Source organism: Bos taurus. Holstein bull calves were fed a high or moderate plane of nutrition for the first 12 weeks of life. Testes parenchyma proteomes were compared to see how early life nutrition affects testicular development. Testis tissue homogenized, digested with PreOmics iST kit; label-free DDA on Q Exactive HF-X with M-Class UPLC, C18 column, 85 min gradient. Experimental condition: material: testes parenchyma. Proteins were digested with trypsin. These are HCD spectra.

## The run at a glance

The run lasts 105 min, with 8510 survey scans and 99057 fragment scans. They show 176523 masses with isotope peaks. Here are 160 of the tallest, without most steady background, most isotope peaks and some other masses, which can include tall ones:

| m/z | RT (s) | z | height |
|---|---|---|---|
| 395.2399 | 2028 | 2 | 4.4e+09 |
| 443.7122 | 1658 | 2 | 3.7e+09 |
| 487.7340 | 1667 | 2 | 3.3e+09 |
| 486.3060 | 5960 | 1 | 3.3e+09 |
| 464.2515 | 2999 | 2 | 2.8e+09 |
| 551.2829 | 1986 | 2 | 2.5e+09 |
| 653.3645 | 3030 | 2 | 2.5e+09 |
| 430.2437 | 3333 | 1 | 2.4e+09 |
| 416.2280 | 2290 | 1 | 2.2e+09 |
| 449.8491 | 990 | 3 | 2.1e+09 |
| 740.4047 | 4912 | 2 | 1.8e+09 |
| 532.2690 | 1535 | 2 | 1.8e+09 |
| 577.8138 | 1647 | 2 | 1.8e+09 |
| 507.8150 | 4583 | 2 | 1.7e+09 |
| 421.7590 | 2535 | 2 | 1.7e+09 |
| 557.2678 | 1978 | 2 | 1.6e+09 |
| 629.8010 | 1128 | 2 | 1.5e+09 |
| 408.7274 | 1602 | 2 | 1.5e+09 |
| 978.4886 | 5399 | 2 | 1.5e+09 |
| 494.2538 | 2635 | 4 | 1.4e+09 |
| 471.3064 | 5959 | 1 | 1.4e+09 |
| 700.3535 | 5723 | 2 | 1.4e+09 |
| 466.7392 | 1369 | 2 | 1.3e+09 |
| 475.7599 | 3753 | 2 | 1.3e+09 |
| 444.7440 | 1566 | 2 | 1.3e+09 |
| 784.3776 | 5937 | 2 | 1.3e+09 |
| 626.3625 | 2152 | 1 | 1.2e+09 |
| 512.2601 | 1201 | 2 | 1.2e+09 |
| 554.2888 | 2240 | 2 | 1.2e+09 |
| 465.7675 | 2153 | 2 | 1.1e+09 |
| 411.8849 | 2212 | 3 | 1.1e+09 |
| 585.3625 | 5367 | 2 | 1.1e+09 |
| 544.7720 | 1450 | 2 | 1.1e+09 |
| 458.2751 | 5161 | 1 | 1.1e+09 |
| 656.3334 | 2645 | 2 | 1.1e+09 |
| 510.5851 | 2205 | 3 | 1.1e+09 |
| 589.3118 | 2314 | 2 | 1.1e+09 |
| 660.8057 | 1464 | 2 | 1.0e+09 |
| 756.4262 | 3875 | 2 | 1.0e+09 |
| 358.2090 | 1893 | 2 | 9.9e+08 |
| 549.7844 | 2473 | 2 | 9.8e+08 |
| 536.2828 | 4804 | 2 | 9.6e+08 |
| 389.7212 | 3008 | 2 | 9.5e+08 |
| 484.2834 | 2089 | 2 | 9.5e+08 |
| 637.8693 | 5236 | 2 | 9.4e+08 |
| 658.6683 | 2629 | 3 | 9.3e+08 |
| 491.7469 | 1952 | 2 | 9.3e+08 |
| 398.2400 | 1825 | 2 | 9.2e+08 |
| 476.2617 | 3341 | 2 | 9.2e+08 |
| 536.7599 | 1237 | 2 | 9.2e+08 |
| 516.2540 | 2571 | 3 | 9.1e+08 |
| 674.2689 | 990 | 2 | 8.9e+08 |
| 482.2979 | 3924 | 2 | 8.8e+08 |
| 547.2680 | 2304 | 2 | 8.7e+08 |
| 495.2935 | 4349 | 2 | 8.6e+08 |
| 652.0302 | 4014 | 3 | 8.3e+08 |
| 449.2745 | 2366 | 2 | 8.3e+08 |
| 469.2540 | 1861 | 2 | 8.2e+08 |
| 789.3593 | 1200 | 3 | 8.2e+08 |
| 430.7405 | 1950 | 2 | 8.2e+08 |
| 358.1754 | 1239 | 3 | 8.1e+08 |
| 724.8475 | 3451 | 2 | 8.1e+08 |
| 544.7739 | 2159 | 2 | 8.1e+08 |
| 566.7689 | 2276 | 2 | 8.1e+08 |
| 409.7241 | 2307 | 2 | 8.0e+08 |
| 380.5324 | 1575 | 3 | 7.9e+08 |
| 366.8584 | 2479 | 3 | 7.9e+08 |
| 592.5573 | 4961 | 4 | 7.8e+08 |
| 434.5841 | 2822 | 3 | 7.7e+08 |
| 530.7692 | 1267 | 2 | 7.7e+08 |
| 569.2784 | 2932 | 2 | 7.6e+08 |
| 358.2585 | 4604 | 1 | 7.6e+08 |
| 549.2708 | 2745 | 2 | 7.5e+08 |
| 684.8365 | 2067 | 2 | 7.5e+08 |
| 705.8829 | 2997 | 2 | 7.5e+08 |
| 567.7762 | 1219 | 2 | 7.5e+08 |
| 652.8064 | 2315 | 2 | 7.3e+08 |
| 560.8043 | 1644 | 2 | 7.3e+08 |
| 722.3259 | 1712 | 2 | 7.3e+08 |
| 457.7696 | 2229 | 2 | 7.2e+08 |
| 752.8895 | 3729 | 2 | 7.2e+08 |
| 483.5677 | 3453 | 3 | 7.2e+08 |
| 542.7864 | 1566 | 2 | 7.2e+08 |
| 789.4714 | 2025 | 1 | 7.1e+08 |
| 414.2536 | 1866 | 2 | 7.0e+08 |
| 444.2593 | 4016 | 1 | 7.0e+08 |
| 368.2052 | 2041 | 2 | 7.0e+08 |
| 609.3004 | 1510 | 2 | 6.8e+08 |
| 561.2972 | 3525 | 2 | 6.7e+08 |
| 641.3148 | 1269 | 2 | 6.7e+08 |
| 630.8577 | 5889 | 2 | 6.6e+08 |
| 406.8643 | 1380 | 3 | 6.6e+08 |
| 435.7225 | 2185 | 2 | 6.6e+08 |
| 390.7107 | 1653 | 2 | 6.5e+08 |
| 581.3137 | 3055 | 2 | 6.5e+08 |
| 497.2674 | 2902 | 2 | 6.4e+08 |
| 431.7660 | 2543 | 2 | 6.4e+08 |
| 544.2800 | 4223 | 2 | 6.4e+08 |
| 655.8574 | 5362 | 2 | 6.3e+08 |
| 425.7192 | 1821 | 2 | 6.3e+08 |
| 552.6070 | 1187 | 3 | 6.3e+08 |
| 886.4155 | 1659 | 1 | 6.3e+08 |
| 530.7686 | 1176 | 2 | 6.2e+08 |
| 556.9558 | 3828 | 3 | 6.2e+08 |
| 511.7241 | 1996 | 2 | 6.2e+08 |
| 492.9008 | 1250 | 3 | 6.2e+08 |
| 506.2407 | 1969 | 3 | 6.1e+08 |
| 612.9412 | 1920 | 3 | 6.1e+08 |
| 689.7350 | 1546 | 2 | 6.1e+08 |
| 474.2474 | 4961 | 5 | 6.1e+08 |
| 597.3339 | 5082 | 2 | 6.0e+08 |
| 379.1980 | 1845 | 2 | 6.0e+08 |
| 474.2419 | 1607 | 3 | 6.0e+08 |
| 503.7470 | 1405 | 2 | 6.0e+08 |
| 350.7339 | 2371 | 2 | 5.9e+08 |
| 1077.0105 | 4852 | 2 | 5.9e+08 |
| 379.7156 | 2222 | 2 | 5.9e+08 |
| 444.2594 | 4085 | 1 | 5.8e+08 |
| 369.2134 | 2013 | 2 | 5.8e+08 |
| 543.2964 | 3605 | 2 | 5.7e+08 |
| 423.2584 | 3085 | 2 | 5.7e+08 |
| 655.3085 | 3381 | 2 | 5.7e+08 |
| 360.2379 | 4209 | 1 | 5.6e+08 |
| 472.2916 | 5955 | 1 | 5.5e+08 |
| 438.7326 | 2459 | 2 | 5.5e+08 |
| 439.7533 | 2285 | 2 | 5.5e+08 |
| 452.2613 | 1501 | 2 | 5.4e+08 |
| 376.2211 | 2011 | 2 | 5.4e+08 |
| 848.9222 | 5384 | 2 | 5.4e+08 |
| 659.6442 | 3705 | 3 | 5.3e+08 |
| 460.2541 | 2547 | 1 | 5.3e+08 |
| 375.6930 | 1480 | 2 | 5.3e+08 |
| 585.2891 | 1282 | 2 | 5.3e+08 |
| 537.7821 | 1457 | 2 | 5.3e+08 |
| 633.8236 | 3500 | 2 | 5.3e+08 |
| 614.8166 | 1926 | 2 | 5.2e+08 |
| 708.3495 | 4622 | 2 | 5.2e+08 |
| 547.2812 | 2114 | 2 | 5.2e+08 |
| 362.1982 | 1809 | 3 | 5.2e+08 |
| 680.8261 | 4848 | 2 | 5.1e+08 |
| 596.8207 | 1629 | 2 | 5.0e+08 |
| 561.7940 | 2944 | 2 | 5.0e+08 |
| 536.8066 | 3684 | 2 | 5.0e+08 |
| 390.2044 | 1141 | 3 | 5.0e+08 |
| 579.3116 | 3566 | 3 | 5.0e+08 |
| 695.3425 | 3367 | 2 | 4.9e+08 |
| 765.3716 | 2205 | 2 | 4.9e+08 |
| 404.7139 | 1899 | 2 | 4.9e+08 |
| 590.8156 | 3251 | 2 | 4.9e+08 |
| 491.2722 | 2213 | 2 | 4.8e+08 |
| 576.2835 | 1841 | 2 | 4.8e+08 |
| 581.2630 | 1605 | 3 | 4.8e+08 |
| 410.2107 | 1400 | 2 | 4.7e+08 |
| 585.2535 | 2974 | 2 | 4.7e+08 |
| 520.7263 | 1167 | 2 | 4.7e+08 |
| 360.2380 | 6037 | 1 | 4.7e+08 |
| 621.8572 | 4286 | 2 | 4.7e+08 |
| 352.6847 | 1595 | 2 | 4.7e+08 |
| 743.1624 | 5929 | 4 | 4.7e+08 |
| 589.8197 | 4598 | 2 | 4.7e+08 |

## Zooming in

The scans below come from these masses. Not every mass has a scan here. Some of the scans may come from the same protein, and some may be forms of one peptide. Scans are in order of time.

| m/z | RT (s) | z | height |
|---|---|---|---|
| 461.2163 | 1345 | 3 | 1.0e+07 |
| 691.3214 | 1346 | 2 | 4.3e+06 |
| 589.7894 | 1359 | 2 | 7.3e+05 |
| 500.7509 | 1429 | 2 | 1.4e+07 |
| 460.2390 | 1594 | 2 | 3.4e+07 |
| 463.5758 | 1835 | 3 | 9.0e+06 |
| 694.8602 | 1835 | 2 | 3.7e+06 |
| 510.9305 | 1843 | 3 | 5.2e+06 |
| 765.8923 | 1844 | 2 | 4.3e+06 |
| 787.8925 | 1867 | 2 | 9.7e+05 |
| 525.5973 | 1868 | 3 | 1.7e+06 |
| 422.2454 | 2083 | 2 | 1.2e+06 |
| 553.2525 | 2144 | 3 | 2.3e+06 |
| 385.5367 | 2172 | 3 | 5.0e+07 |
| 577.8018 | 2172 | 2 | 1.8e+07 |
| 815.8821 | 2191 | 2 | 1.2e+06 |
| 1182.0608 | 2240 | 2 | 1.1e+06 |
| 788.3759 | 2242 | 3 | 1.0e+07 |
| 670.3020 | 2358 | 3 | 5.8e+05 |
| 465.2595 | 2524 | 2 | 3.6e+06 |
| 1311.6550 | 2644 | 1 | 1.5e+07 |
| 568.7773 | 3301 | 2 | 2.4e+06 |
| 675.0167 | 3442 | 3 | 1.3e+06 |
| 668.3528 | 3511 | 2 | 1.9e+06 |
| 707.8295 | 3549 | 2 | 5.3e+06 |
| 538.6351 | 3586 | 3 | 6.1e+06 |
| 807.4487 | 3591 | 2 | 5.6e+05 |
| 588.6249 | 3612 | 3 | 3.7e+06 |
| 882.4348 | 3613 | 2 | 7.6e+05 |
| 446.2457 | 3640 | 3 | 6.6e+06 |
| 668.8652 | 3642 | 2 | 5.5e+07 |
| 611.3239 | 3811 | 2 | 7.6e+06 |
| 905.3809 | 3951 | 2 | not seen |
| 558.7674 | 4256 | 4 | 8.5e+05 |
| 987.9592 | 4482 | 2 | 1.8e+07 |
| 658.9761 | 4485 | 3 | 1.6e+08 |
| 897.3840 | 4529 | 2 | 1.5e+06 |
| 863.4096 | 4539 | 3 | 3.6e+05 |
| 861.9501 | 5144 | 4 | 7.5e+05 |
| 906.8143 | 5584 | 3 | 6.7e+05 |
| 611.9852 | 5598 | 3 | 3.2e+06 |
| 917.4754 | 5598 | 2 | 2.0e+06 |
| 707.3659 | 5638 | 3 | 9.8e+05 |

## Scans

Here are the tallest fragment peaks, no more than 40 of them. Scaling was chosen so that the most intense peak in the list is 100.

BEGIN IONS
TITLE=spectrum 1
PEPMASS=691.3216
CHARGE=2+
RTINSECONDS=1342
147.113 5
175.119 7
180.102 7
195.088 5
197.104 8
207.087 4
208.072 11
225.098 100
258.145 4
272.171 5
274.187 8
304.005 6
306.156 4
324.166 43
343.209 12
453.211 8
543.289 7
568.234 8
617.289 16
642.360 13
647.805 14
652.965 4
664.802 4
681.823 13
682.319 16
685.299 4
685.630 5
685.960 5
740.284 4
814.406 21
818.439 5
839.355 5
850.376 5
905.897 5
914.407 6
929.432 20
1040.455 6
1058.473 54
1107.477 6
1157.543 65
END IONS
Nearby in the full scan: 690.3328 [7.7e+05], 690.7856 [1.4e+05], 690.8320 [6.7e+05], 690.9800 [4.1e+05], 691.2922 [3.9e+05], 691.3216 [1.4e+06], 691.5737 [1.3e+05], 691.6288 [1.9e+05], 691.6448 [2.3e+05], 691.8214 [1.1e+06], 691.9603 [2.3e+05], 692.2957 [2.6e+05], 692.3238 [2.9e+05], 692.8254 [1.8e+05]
Top hit: SHVEDGDVAEAPR 99%
Matched peaks: y1 175.12; a2 197.10; b2-H2O 207.09; b2 225.10; y2 272.17; b3-H2O 306.16; b3 324.17; y3 343.21; b4 453.21; y5 543.29; b5 568.23; y6 642.36; y12++ 647.81; prec-H2O++ 682.32; b7 740.28; y8 814.41; b8 839.36; y9 929.43; y10-H2O 1040.46; y10 1058.47; y11 1157.54

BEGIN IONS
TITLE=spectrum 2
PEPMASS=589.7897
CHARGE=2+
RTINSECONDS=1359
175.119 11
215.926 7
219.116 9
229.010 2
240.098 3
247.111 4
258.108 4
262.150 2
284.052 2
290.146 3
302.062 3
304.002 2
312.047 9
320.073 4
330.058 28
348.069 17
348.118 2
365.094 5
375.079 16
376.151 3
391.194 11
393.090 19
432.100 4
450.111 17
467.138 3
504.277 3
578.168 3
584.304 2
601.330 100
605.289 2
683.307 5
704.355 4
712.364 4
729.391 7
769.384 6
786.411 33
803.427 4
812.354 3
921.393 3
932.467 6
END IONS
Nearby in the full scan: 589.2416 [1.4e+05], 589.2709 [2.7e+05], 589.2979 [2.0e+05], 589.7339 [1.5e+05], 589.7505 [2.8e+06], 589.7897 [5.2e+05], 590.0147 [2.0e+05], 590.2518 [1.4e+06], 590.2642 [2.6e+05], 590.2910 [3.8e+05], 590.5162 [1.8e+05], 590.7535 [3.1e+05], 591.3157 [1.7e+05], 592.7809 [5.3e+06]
Top hit: M[Oxidation]VEVVQN[Deamidated]QSK 35% / M[Oxidation]VEVVQ[Deamidated]NQSK 20% / M[Oxidation]VEVVQNQ[Deamidated]SK 10%
Too few site-determining ions to place the modification firmly.
Matched peaks, taking the likeliest candidate: a2 219.12; b2 247.11; b3 376.15; y5 605.29; y6 704.36; y7 803.43; y8 932.47

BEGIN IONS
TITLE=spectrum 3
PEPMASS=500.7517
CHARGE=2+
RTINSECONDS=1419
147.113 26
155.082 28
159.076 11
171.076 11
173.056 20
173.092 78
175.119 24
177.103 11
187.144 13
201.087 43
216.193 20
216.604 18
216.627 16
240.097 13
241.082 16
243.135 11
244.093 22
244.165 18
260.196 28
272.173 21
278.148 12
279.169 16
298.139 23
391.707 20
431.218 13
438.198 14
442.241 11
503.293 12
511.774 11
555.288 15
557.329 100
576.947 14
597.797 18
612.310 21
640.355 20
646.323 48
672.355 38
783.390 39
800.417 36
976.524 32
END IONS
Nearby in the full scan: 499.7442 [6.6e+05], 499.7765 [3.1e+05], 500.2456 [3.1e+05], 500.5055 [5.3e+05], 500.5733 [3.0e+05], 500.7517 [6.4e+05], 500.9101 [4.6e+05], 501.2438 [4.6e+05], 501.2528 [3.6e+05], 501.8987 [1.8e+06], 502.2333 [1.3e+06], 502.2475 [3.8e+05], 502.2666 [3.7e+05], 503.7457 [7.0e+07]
Top hit: AEQDPAELK 99%
Matched peaks: y1 147.11; a2 173.09; b2 201.09; int EL 243.14; int QD 244.09; y2 260.20; y5++ 279.17; int PAE 298.14; y7-H2O++ 391.71; y5 557.33; y6 672.36; y7-NH3 783.39; y7 800.42

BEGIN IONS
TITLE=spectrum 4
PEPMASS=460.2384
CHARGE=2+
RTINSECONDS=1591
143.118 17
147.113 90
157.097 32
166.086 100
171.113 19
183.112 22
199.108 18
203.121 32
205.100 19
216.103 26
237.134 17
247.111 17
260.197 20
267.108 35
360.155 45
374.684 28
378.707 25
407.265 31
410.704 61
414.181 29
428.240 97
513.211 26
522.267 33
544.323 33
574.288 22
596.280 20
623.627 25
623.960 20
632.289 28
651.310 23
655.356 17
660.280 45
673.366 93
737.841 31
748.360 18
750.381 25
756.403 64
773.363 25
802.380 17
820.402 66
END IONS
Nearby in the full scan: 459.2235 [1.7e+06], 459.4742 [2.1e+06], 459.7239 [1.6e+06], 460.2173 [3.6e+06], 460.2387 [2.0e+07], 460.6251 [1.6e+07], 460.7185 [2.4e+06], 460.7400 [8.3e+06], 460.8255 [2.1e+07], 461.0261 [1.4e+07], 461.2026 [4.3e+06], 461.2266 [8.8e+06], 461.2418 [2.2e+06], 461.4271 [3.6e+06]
Top hit: VM[Oxidation]EHFIK 99%
Matched peaks: y1 147.11; b2-CH4SO 183.11; b2 247.11; y2 260.20; y6-CH4SO++ 378.71; y3 407.27; y6++ 410.70; prec-CH4SO++ 428.24; b4 513.21; y4 544.32; b5-CH4SO 596.28; a5 632.29; y5-H2O 655.36; b5 660.28; y5 673.37; y6-CH4SO 756.40; b6 773.36; y6 820.40

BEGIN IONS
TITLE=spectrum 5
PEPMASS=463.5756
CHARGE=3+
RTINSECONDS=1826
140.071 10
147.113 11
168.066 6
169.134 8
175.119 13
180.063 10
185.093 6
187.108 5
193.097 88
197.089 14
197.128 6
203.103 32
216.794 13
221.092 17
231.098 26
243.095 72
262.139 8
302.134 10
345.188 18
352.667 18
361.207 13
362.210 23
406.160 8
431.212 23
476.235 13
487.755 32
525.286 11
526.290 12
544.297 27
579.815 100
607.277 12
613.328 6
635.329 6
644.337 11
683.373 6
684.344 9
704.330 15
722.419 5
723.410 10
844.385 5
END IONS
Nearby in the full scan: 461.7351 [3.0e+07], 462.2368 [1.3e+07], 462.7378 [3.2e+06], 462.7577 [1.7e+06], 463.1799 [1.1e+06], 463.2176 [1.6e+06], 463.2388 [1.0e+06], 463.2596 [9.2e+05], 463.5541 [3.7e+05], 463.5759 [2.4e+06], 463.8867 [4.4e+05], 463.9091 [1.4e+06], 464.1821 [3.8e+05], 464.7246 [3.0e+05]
Top hit: TEALLGDEQTRR 99%
Matched peaks: y1 175.12; a2 203.10; b2 231.10; b3 302.13; y5++ 345.19; y7++ 431.21; y8++ 487.76; y9++ 544.30; y10++ 579.82; y11-H2O++ 635.33; y11++ 644.34; y7-NH3 844.39

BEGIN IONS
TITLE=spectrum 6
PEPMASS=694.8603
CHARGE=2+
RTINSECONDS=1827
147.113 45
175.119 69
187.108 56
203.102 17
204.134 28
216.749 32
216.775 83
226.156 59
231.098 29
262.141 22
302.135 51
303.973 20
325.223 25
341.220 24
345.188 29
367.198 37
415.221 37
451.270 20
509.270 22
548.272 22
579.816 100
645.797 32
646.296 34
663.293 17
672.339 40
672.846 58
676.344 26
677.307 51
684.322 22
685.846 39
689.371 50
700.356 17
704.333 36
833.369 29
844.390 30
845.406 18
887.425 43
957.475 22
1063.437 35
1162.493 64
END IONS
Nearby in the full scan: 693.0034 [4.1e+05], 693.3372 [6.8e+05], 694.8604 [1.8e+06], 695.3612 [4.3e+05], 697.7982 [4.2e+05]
The same neutral mass as scan 5, in a different charge state and at about the same time. Shared peaks include that scan's b2, b3, y1 and y10++.
Top hit: TEALLGDEQTRR 90%
Matched peaks: y1 175.12; a2 203.10; b2 231.10; b3 302.14; b4 415.22; y10++ 579.82; y5-NH3 672.34; y5 689.37; b7 700.36; y7-NH3 844.39; y8-NH3 957.48

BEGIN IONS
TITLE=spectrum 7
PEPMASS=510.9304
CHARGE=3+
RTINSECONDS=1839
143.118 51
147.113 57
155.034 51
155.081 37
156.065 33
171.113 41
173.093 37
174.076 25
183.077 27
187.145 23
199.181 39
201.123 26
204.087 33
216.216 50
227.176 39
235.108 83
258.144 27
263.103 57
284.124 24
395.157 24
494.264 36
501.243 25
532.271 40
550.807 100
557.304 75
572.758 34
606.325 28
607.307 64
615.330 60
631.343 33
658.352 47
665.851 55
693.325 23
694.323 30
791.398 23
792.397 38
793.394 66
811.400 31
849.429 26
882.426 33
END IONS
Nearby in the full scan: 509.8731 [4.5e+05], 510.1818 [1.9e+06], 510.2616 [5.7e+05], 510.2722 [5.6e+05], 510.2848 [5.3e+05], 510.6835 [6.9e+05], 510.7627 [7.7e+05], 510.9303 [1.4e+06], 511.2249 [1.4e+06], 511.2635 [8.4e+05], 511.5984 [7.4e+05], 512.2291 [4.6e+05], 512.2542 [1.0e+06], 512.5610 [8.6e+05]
Top hit: EATELREAVEQQK 99%
Matched peaks: y1 147.11; a2 173.09; b2-H2O 183.08; y2-NH3 258.14; b3-H2O 284.12; y8++ 494.26; y4 532.27; y9++ 550.81; y10-H2O++ 606.33; y10++ 615.33; y5 631.34; y11++ 665.85; b7-H2O 811.40; b8-H2O 882.43

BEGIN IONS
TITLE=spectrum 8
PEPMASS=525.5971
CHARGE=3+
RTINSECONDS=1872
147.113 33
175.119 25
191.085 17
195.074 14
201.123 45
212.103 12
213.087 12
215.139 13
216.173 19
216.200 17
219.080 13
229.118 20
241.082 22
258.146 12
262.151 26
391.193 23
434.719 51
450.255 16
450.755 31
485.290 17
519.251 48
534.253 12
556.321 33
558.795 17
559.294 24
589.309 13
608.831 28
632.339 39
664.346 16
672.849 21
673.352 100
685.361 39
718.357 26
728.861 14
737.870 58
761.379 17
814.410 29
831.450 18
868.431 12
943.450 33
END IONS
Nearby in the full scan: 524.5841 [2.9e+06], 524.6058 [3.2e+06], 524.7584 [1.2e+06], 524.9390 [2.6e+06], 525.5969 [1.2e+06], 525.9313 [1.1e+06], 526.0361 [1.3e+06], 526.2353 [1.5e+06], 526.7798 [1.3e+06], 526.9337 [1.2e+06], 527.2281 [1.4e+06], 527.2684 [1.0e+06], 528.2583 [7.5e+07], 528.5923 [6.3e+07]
Top hit: ARVSAAEEELQESR 99%
Matched peaks: y1 175.12; int VSA 258.15; y2 262.15; y3 391.19; b5 485.29; y4 519.25; b6 556.32; y5 632.34; b7 685.36; y6 761.38; b8 814.41; b9 943.45

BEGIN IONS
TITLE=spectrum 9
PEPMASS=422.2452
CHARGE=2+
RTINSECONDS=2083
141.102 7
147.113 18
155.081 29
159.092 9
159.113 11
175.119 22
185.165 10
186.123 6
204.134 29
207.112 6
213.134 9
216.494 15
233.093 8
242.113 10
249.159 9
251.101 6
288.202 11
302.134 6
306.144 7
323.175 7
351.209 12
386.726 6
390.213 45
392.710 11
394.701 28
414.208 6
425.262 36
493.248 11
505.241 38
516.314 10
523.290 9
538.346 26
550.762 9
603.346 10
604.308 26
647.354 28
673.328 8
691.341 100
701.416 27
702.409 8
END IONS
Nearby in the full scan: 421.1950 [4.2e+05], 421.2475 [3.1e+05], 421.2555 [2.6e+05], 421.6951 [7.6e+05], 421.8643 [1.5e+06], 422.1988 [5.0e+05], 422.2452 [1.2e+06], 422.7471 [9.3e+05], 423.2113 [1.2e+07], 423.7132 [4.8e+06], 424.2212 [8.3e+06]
Top hit: AAYIHLR 99%
Matched peaks: y1 175.12; y2 288.20; b3 306.14; y5++ 351.21; y6++ 386.73; y3 425.26; y4 538.35; y5 701.42
Likely co-fragmented peptide: GPSVDWGK (2+, m/z 423.21): y1 147.11; b2 155.08; y2 204.13; b3 242.11; y3 390.21; y4 505.24; y5 604.31; y6 691.34

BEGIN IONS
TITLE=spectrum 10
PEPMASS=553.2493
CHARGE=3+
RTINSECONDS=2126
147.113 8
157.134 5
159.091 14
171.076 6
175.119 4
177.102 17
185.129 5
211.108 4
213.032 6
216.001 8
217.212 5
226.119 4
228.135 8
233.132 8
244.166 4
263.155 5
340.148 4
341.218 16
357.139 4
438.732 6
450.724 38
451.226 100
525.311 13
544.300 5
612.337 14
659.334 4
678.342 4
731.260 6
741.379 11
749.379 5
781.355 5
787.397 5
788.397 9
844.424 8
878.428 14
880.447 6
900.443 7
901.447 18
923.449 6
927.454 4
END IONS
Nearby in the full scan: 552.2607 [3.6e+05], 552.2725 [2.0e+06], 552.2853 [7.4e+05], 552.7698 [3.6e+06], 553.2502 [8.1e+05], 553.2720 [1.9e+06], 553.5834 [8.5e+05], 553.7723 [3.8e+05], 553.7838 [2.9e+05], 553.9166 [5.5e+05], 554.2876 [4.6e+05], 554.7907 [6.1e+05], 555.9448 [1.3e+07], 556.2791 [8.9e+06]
Top hit: DKDDQEWESPSPPK 99%
Matched peaks: y1 147.11; imm(W) 159.09; b3-H2O++ 171.08; b2-H2O 226.12; y2 244.17; y5++ 263.16; y3 341.22; b6-H2O++ 357.14; y6 612.34; y7 741.38; y8 927.45

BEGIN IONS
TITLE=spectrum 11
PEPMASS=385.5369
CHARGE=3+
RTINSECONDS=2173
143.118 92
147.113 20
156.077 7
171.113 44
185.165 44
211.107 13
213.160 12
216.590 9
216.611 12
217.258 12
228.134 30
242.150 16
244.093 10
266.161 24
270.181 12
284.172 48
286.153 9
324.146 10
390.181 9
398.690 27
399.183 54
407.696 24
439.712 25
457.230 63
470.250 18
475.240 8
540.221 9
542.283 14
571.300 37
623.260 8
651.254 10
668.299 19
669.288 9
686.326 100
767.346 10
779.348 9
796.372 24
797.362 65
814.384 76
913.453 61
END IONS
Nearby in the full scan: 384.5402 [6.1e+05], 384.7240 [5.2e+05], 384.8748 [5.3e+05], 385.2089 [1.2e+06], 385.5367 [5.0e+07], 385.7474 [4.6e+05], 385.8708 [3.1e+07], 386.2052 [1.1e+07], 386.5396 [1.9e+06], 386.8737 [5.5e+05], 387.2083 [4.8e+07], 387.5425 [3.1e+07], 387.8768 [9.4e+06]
Top hit: AGIVQDTWHK 99%
Matched peaks: int GI-CO 143.12; y1 147.11; int GI 171.11; int IV-CO 185.17; int IV 213.16; int VQ 228.13; b3 242.15; int QD 244.09; y2-H2O 266.16; int GIV 270.18; y2 284.17; y4++ 286.15; int WH 324.15; y6-H2O++ 398.69; y6-NH3++ 399.18; y6++ 407.70; y7++ 457.23; y3 470.25; int DTWH 540.22; y9++ 542.28; y4 571.30; y5 686.33; y6-H2O 796.37; y6-NH3 797.36; y6 814.38; y7 913.45

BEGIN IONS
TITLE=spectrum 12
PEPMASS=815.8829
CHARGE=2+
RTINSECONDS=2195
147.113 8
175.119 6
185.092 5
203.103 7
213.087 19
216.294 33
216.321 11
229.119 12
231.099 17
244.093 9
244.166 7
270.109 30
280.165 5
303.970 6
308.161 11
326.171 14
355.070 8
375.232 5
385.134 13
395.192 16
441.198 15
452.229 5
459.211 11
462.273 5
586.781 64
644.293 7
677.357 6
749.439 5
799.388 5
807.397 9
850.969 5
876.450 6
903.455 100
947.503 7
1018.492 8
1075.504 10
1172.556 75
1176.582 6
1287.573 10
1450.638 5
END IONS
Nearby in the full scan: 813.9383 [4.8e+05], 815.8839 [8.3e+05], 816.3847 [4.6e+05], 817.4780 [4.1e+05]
Top hit: ETLDPGDPETNSTVR 99%
Matched peaks: y1 175.12; a2 203.10; b2-H2O 213.09; int LD 229.12; b2 231.10; int DPG 270.11; b3-H2O 326.17; y3 375.23; int DPGD 385.13; y7-NH3++ 395.19; b4-H2O 441.20; y8++ 452.23; b4 459.21; y4 462.27; y11++ 586.78; y12++ 644.29; y6 677.36; y8 903.46; y9 1018.49; y10 1075.50; y11 1172.56; y12 1287.57

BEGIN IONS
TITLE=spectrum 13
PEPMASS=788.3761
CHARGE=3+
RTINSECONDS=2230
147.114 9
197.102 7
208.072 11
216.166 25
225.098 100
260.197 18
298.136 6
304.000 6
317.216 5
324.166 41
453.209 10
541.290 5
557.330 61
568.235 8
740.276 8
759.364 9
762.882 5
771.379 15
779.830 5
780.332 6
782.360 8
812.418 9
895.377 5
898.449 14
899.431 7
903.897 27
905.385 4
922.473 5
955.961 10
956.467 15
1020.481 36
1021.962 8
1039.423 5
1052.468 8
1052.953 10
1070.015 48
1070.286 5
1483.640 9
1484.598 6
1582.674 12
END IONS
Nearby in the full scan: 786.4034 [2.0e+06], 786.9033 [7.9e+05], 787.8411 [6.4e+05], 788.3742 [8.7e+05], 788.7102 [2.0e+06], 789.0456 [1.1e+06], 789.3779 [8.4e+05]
Relative to scan 1, this peptide measures about 981.48 Da heavier. The peaks in common include that scan's b2, b3, b4, b5 and b7.
Top hit: SHVEDGDVAEAPRAEQDPAELK 99%
Matched peaks: y1 147.11; a2 197.10; b2 225.10; y2 260.20; b3 324.17; b4 453.21; y5 557.33; b5 568.24; b7 740.28; y21+++ 759.36; y14++ 762.88; b15++ 782.36; y15++ 812.42; b17-NH3++ 895.38; y17++ 898.45; b17++ 903.90; y18++ 955.96; y18++ isotope 956.47; y19++ 1020.48; b10 1039.42; b20++ 1052.47; y20++ 1070.02

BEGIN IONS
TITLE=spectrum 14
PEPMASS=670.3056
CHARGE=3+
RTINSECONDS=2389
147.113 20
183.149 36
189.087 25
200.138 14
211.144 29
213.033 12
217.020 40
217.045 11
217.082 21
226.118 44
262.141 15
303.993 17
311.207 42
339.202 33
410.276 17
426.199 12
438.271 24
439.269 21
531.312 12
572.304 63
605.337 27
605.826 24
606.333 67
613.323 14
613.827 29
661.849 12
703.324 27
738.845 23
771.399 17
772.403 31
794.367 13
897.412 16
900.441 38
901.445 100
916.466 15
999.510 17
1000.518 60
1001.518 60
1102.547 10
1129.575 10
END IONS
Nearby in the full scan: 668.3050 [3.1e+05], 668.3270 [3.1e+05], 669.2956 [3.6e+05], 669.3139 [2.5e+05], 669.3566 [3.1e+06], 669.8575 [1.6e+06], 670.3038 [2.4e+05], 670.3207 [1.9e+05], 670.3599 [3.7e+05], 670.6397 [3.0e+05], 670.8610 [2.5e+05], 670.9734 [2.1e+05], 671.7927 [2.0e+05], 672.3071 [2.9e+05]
Top hit: SESTQASESWSSHPVYAR 90%
Matched peaks: a2 189.09; b2 217.08; y5 605.34; y12++ 703.32; y13++ 738.85; y14-NH3++ 794.37; y8 916.47; y9 1102.55
Likely co-fragmented peptide: AGPLVEAQPNVDK (2+, m/z 669.36): y1 147.11; b3 226.12; y2 262.14; b4 339.20; b5 438.27; y5 572.30; y7 771.40; y8 900.44; y9 999.51

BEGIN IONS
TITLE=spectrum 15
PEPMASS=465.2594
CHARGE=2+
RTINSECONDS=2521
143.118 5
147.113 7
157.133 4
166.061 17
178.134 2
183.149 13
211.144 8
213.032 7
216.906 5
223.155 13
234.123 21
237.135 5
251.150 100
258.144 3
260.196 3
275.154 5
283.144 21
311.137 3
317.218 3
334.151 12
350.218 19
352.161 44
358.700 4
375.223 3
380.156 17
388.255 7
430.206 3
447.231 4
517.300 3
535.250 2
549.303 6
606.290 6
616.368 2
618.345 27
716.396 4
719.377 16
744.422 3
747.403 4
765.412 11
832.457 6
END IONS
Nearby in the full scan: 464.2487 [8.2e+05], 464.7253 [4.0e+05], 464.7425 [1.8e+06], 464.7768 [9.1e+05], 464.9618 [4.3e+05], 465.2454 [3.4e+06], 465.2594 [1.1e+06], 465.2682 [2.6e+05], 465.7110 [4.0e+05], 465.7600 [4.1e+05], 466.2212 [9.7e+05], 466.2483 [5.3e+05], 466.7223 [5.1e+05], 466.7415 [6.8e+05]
Top hit: PLIAC[Carbamidomethyl]VEK 90%
Matched peaks: y1 147.11; a2 183.15; b2 211.14; y2-H2O 258.14; y3 375.22; y4 535.25; y5 606.29; y6 719.38; y7 832.46

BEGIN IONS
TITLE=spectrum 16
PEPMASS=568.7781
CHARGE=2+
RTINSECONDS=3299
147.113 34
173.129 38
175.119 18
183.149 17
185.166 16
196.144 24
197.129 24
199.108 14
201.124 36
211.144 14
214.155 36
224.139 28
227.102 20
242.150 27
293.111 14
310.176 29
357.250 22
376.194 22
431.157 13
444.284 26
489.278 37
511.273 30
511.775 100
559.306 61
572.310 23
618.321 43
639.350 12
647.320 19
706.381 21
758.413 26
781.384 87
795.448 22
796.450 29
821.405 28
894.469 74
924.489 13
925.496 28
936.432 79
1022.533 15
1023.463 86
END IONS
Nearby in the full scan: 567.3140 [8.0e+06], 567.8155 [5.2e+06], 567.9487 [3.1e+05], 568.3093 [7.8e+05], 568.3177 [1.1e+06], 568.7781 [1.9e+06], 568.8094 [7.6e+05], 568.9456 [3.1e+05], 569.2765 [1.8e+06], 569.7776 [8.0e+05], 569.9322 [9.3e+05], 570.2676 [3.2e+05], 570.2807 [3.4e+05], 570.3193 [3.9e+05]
Top hit: LSDDFDSPIK 99%
Matched peaks: y1 147.11; a2 173.13; b2 201.12; y3 357.25; y4 444.28; y5 559.31; y6 706.38; y7 821.41; y8 936.43; y9 1023.46

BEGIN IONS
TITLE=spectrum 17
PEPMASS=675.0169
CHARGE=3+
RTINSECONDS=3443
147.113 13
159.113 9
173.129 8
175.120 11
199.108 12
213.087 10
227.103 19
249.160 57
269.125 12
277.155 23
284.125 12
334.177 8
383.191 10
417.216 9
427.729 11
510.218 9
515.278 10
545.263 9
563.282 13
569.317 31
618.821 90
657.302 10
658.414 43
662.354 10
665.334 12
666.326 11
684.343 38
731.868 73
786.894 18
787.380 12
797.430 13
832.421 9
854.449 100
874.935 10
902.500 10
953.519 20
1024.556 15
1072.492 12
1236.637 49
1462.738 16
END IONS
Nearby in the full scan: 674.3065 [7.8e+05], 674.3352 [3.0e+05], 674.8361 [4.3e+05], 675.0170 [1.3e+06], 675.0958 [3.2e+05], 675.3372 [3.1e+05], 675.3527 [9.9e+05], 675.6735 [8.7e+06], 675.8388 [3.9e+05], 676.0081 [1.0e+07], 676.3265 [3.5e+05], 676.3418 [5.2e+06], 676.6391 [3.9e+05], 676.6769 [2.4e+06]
Top hit: K[Carboxymethyl]SQIFSTASDNQPTVTIK 35%
Matched peaks: y1 147.11; a1 159.11; b4 515.28; y6 658.41; b5 662.35; b7-H2O 832.42

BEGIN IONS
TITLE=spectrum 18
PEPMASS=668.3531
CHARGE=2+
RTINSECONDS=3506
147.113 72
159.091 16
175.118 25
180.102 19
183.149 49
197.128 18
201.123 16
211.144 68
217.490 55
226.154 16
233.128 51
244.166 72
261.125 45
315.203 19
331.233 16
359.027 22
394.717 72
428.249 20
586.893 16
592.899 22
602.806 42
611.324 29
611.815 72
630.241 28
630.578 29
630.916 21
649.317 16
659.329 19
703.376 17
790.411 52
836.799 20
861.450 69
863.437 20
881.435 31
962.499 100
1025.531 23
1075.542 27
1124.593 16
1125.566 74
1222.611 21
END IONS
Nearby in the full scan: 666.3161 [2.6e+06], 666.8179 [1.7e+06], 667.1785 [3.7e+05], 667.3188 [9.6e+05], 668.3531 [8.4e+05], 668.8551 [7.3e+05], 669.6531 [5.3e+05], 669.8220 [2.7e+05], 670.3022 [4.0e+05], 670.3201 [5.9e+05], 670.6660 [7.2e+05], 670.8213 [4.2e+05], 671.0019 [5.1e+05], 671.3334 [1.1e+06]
Top hit: LPYTASSGLMAPK 99%
Matched peaks: y1 147.11; a2 183.15; b2 211.14; y2-H2O 226.15; int PY-CO 233.13; y2 244.17; int PY 261.13; y3 315.20; y12-H2O++ 602.81; y12++ 611.82; y7 703.38; y8 790.41; y9 861.45; y10 962.50; y11 1125.57; y12 1222.61

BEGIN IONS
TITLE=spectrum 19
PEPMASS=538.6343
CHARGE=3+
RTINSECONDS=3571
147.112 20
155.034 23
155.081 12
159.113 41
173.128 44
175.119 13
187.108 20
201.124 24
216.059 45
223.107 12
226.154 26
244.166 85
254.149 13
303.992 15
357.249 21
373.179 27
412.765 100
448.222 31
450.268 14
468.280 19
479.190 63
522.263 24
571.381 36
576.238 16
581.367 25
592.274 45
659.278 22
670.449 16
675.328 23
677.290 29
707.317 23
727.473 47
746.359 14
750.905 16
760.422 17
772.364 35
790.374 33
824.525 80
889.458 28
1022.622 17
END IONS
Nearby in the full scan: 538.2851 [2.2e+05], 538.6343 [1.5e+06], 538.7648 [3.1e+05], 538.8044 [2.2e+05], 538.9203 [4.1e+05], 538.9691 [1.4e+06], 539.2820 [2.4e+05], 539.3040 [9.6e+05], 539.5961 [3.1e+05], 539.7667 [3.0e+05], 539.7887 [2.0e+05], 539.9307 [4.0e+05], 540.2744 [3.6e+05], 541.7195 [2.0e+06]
Top hit: IPDHEPTPGVTILPK 99%
Matched peaks: y1 147.11; int PG 155.08; int VT-CO 173.13; int VT 201.12; y2-H2O 226.15; y2 244.17; int PGV 254.15; y3 357.25; y8++ 412.77; int PGVTI 468.28; int PDHE 479.19; b10++ 522.26; y5 571.38; int PDHEP 576.24; int PGVTIL 581.37; b5 592.27; y6 670.45; int PDHEPT 677.29; y7 727.47; y14++ 750.91; b7-H2O 772.36; b7 790.37; y8 824.53; y10 1022.62

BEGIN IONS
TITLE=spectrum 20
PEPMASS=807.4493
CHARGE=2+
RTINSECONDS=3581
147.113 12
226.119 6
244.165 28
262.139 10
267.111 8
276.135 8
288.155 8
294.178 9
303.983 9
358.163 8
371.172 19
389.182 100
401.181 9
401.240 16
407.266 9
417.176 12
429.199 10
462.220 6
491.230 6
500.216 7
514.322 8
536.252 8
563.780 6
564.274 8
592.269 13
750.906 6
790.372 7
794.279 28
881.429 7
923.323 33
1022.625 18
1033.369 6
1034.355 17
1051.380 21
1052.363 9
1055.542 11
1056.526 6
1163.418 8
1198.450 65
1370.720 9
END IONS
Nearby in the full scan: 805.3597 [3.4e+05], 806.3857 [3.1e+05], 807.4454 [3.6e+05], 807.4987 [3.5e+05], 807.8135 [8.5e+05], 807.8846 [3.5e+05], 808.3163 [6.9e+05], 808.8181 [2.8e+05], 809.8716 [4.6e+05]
The same neutral mass as scan 19, at another charge and at about the same time. The peaks in common include that scan's b5, b7, y1, y2, y10 and y14++.
Top hit: IPDHEPTPGVTILPK 90%
Matched peaks: y1 147.11; y2 244.17; b11-H2O++ 563.78; a5 564.27; b5 592.27; y14++ 750.91; b7 790.37; y10 1022.63; b13 1370.72

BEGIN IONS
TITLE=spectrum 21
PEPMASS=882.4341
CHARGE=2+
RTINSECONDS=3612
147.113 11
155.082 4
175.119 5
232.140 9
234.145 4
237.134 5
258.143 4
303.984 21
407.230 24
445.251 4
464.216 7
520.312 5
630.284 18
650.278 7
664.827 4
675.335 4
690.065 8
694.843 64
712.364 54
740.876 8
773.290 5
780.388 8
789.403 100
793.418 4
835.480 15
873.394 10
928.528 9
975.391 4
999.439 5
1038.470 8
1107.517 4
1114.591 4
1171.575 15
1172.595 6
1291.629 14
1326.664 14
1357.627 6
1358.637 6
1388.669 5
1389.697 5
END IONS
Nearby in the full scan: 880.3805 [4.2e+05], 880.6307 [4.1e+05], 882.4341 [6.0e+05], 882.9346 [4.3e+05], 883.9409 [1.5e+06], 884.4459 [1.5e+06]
Top hit: GEPGPPDAN[Deamidated]GTLHLPYK 95%
Matched peaks: y1 147.11; int PG 155.08; y3 407.23; int PGPPD 464.22; y4 520.31; b7 650.28; y13++ 712.36; y14++ 740.88; y15-H2O++ 780.39; y15++ 789.40; y8 928.53; y10 1114.59; y12 1326.66; b14 1357.63; b14 isotope 1358.64

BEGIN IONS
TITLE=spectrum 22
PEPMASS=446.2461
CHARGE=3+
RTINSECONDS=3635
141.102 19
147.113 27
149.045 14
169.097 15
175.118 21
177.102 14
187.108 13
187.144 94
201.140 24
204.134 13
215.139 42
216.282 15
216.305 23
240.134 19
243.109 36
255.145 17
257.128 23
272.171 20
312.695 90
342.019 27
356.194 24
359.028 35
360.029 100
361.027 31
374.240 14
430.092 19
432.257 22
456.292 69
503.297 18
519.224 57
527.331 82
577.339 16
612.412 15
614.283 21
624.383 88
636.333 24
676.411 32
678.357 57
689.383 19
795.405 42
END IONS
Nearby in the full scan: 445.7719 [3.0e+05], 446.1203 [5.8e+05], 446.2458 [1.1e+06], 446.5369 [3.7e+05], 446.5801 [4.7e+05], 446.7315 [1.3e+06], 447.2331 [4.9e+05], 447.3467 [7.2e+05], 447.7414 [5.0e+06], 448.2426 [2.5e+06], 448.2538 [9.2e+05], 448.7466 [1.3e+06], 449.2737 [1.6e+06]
Top hit: NQLEEVPAALPR 99%
Matched peaks: y1 175.12; int PAA 240.13; b2 243.11; y2-NH3 255.15; y2 272.17; y6++ 312.70; b3 356.19; y4 456.29; y5 527.33; b5 614.28; y6 624.38

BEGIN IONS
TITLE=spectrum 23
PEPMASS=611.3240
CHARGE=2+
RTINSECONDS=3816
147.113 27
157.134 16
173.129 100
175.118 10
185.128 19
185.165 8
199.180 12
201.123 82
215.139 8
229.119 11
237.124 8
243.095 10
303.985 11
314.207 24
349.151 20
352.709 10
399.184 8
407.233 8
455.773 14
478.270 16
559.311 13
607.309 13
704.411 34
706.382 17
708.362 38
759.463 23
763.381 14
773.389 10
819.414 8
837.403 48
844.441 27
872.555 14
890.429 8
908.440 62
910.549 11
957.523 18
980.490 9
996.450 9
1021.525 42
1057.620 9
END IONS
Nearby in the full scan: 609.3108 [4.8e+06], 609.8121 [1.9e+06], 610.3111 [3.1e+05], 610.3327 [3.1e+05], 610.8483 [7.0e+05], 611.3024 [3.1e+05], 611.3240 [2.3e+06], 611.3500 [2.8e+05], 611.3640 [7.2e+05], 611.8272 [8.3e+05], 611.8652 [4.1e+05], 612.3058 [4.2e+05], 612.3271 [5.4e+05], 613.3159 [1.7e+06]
Top hit: SILAETEAM[Oxidation]LK 99%
Matched peaks: y1 147.11; int LA-CO 157.13; a2 173.13; int LA 185.13; b2 201.12; b3 314.21; y3 407.23; y4 478.27; y5 607.31; y6 708.36; y7 837.40; y8-CH4SO 844.44; y8-H2O 890.43; y8 908.44; y9-CH4SO 957.52; y9 1021.53

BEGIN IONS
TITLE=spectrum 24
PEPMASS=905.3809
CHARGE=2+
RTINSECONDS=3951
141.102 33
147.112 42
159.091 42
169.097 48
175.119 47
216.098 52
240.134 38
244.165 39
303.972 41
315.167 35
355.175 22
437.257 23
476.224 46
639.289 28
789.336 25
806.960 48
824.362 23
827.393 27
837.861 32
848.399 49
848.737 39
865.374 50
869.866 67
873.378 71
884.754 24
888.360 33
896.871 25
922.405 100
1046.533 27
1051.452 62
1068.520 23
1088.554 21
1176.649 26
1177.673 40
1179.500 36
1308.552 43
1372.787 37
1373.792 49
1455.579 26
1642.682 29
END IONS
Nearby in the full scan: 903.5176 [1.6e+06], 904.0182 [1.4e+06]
Top hit: APWM[Oxidation]EQEGPEYWDR 99%
Matched peaks: a2 141.10; imm(W) 159.09; b2 169.10; y1 175.12; b3 355.18; y3 476.22; y4 639.29; b7-CH4SO 824.36; y13-CH4SO++ 837.86; y6 865.37; y13++ 869.87; prec-CH4SO++ 873.38; b7 888.36; prec-NH3++ 896.87; y7 922.41; y8 1051.45; y9 1179.50; y10 1308.55; y11 1455.58

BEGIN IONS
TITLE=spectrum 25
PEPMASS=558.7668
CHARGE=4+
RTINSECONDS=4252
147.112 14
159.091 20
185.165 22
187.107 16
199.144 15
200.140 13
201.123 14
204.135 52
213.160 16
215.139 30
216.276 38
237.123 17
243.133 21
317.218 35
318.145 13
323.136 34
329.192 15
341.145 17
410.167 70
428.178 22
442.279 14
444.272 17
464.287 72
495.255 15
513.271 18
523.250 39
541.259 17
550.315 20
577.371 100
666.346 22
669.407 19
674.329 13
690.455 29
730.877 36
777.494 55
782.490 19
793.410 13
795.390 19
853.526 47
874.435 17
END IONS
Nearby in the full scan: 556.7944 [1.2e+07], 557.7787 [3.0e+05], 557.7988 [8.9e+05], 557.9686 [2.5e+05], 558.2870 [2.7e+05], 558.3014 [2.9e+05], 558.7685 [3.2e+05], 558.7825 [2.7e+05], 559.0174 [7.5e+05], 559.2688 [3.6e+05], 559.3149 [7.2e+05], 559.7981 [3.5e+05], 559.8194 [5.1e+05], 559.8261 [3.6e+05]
Top hit: IEWLESHQDADIEDFK[Carboxymethyl]AK 35%
Matched peaks: y1 147.11; imm(W) 159.09; y2-H2O 200.14; y2-NH3 201.12; a2 215.14; b2 243.13; y5 666.35; y6 795.39

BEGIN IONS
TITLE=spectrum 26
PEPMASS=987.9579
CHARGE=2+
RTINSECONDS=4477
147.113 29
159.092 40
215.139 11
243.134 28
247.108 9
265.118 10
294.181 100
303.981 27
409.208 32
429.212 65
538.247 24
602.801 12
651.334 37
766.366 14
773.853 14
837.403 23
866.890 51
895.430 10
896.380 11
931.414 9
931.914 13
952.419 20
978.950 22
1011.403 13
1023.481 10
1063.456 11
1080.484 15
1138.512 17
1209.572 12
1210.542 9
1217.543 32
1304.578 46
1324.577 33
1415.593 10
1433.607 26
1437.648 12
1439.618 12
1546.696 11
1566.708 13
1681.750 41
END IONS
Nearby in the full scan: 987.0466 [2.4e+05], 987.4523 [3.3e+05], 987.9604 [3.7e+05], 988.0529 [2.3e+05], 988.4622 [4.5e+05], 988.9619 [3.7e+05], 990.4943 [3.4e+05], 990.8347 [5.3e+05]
Top hit: IEWLESHQDADIEDFK 99%
Matched peaks: y1 147.11; imm(W) 159.09; a2 215.14; b2 243.13; y2 294.18; y3 409.21; b3 429.21; y4 538.25; y5 651.33; y6 766.37; y13++ 773.85; y7 837.40; y14++ 866.89; b7 895.43; y15++ 931.41; y15++ isotope 931.91; y8 952.42; prec-H2O++ 978.95; b8 1023.48; y9-NH3 1063.46; y9 1080.48; b9 1138.51; y10 1217.54; y11 1304.58; b11 1324.58; y12-H2O 1415.59; y12 1433.61; b12 1437.65; y13 1546.70; b13 1566.71; b14 1681.75

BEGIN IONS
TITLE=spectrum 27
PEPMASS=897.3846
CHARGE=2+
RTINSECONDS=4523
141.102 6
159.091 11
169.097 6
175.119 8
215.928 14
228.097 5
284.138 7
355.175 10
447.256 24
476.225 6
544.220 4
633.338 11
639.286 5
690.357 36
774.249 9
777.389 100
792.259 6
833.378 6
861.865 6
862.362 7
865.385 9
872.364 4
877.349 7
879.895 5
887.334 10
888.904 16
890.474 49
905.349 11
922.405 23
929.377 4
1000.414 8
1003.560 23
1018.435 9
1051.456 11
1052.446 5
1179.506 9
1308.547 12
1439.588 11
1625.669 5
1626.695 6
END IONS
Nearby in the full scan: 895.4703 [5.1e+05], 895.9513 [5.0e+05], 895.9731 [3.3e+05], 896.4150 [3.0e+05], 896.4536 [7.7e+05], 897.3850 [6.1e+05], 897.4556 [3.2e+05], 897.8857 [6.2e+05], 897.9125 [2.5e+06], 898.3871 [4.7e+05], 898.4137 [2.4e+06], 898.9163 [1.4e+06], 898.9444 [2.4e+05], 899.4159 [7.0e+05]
Compared with scan 24, this peptide measures about 15.99 Da lighter. Recurring here: scan 24's y1, y3, y4, y6, y7, y8, y9 and y10. Moved by the same mass, divided by the ion's charge: that scan's b7 to 872.36, y11 to 1439.59, y13++ to 861.87.
Top hit: APWMEQEGPEYWDR 99%
Matched peaks: a2 141.10; imm(W) 159.09; b2 169.10; y1 175.12; b3 355.18; y3 476.23; int PWME 544.22; y4 639.29; y13++ 861.87; y13++ isotope 862.36; y6 865.39; b7 872.36; y7 922.41; b8 929.38; y8 1051.46; y9 1179.51; y10 1308.55; y11 1439.59; y12 1625.67

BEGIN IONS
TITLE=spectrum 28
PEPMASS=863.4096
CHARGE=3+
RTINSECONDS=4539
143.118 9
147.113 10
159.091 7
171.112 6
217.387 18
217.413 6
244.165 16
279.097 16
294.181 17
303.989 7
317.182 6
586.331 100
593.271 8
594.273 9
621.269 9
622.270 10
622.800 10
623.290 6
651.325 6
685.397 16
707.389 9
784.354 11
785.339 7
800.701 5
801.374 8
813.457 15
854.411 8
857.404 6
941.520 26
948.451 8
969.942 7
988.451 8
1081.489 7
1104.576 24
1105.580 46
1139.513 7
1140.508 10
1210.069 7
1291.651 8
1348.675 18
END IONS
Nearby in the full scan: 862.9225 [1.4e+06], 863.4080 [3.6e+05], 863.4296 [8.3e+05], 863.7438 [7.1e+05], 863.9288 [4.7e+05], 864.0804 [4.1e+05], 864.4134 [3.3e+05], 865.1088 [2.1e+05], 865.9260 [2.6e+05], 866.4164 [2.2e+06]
Top hit: AVEEK[Carbamidomethyl]IEWLESHQDADIEDFK 25% / AVEEKIEWLESH[Carbamidomethyl]QDADIEDFK 5%
Too few site-determining ions to place the modification firmly.
Matched peaks, taking the likeliest candidate: a2 143.12; y1 147.11; imm(W) 159.09; b2 171.11; y2 294.18; y5 651.33; prec-H2O+++ 857.40; b18-H2O++ 1081.49; b19-NH3++ 1139.51

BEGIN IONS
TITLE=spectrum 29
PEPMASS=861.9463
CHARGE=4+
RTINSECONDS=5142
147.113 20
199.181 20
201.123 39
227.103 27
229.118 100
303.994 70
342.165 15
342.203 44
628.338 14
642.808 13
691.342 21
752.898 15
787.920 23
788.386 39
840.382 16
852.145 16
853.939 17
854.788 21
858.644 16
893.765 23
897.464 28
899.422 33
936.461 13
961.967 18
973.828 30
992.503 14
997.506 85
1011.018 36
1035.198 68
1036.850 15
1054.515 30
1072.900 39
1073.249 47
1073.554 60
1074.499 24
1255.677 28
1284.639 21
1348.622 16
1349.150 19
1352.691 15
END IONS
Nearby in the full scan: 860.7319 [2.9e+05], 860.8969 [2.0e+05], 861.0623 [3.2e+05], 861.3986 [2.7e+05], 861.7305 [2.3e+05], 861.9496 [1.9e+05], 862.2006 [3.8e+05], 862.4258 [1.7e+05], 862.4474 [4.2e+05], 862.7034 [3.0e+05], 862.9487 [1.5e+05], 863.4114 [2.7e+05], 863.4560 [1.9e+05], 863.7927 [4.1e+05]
Top hit: VEIIANDQGNRITPSYVAFTPEGERLIGDAAK 90%
Matched peaks: y1 147.11; a2 201.12; int PE 227.10; b2 229.12; b3 342.20; y12++ 628.34; b14-NH3++ 752.90; y15++ 787.92; y24+++ 854.79; y25+++ 897.46; y27+++ 973.83; y28+++ 997.51; y19++ 1011.02; y29+++ 1035.20; b10 1054.52; y30+++ 1072.90; y12 1255.68

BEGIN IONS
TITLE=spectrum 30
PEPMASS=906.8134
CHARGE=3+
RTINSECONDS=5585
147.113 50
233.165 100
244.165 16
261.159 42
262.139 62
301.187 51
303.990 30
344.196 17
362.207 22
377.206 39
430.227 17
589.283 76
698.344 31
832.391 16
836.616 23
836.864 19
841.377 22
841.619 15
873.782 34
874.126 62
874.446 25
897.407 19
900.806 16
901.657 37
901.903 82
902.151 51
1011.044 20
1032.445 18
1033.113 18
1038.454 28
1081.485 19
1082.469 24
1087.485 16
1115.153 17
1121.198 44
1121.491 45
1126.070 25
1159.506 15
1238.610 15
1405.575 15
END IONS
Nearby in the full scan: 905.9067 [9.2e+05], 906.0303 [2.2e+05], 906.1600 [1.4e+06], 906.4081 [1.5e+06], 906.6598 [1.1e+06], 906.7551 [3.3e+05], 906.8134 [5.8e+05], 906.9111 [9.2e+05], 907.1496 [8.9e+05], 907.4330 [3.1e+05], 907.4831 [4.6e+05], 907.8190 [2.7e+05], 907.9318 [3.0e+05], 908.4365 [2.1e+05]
Top hit: VPSAIHQLYLDSNRIEAIPSGYFK 60%
Matched peaks: y1 147.11; y6 698.34; prec-H2O+++ 900.81; b18++ 1011.04; y19++ 1126.07

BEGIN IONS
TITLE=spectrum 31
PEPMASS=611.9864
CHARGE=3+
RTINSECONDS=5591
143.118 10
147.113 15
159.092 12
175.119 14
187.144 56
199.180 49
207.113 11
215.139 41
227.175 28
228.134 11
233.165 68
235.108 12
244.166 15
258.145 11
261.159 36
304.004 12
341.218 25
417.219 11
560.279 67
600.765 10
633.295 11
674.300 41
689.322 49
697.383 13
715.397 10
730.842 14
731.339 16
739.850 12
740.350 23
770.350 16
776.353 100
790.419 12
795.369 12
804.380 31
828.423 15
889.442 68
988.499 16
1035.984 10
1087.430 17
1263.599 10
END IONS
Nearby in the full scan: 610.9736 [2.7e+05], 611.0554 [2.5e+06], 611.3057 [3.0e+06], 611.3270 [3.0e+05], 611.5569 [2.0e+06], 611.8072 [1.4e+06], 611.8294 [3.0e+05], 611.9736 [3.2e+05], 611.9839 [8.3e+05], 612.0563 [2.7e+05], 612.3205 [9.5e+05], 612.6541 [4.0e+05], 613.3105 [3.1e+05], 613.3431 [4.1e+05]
Top hit: TLVSAVGSMVLSEGEAQR 99%
Matched peaks: y1 175.12; a2 187.14; b2 215.14; int AVG 228.13; int VSA 258.15; y5 560.28; y6 689.32; b8-H2O 697.38; b8 715.40; y7 776.35; b9-H2O 828.42; y8 889.44; y9 988.50; y12 1263.60

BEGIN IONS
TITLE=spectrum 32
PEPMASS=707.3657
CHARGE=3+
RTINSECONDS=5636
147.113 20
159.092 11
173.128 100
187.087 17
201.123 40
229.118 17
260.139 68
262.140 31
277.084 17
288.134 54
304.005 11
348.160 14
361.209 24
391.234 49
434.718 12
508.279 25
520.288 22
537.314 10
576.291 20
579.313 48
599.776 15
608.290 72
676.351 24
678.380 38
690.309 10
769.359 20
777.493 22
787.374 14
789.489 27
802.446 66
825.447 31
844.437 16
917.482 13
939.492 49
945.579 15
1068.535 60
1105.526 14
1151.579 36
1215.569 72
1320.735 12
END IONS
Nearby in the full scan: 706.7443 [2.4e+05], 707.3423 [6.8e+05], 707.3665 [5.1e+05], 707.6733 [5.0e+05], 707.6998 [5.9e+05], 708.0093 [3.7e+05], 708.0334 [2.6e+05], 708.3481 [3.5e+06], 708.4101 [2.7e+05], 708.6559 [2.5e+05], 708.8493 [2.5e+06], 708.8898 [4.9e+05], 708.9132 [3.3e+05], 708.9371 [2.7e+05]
Top hit: TWNDPSVQQDIK[Carbamidomethyl]FLPFK 35%
Matched peaks: y1 147.11; imm(W) 159.09; a2 260.14; b2 288.13; y3 391.23; y13++ 802.45; y10 1320.74

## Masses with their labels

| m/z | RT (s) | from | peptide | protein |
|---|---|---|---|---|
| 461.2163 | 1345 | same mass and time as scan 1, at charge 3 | SHVEDGDVAEAPR | RRBP1 |
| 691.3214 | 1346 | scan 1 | SHVEDGDVAEAPR | RRBP1 |
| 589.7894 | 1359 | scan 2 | M[Oxidation]VEVVQN[Deamidated]QSK (only a guess) | RRBP1, if the peptide is right |
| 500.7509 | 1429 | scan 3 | AEQDPAELK | RRBP1 |
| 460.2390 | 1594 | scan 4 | VM[Oxidation]EHFIK | HSPA5 |
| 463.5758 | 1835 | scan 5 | TEALLGDEQTRR | RRBP1 |
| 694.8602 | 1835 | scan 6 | TEALLGDEQTRR | RRBP1 |
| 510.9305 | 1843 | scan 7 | EATELREAVEQQK | RRBP1 |
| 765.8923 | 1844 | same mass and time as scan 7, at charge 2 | EATELREAVEQQK | RRBP1 |
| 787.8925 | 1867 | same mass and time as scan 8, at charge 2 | ARVSAAEEELQESR | RRBP1 |
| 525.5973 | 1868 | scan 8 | ARVSAAEEELQESR | RRBP1 |
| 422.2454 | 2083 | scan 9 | AAYIHLR | PPP5C |
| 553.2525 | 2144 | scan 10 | DKDDQEWESPSPPK | DAP |
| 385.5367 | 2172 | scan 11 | AGIVQDTWHK | RRBP1 |
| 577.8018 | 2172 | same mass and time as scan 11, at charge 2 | AGIVQDTWHK | RRBP1 |
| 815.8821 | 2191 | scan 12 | ETLDPGDPETNSTVR | PRPF39 |
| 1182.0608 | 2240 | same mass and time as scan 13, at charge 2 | SHVEDGDVAEAPRAEQDPAELK | RRBP1 |
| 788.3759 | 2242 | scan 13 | SHVEDGDVAEAPRAEQDPAELK | RRBP1 |
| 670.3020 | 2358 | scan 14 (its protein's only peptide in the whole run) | SESTQASESWSSHPVYAR | GEMIN8 (rests on one peptide) |
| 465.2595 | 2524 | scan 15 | PLIAC[Carbamidomethyl]VEK | - |
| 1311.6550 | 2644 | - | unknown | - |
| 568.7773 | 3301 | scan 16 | LSDDFDSPIK | RSF1 |
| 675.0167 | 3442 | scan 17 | K[Carboxymethyl]SQIFSTASDNQPTVTIK (only a guess) | HSPA5, if the peptide is right |
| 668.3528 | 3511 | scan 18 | LPYTASSGLMAPK | ATP6AP1 |
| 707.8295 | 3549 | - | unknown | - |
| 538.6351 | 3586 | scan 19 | IPDHEPTPGVTILPK | RRBP1 |
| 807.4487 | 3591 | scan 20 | IPDHEPTPGVTILPK | RRBP1 |
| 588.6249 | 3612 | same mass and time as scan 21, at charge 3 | GEPGPPDAN[Deamidated]GTLHLPYK | RRBP1 |
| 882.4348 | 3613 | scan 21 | GEPGPPDAN[Deamidated]GTLHLPYK | RRBP1 |
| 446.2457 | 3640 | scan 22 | NQLEEVPAALPR | PRELP |
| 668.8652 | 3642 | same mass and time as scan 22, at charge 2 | NQLEEVPAALPR | PRELP |
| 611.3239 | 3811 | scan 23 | SILAETEAM[Oxidation]LK | RRBP1 |
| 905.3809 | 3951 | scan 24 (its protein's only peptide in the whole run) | APWM[Oxidation]EQEGPEYWDR | MHC class I antigen (A0A7S6NJ26) (rests on one peptide) |
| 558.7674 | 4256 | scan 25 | IEWLESHQDADIEDFK[Carboxymethyl]AK (only a guess) | HSPA5, if the peptide is right |
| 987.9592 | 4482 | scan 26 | IEWLESHQDADIEDFK | HSPA5 |
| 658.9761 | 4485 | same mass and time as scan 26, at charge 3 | IEWLESHQDADIEDFK | HSPA5 |
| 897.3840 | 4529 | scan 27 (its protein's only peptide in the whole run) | APWMEQEGPEYWDR | MHC class I antigen (A0A7S6NJ26) (rests on one peptide) |
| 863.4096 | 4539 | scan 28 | AVEEK[Carbamidomethyl]IEWLESHQDADIEDFK (only a guess) | HSPA5, if the peptide is right |
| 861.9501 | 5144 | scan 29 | VEIIANDQGNRITPSYVAFTPEGERLIGDAAK | HSPA5 |
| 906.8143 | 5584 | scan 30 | VPSAIHQLYLDSNRIEAIPSGYFK (uncertain) | PRELP, if the peptide is right |
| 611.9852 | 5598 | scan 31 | TLVSAVGSMVLSEGEAQR | RRBP1 |
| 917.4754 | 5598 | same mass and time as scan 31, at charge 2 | TLVSAVGSMVLSEGEAQR | RRBP1 |
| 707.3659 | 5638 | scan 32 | TWNDPSVQQDIK[Carbamidomethyl]FLPFK (only a guess) | HSPA5, if the peptide is right |

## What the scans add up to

- Scans 1, 3, 5, 6, 7, 8, 11, 13, 19, 20, 21, 23 and 31: 11 peptides of Ribosome binding protein 1 (RRBP1, F1MDC1). These scans cover residues 83-97, 787-821, 830-839, 1151-1163, 1282-1292, 1307-1320, 1412-1433 and 1439-1450 of its 1551 residues. Scan 2 may belong here too.
- Scans 4, 26 and 29: 3 peptides of Endoplasmic reticulum chaperone BiP (HSPA5, Q0VCX2). These scans cover residues 51-82, 263-269 and 603-618 of its 655 residues. Scans 17, 25, 28 and 32 may belong here too.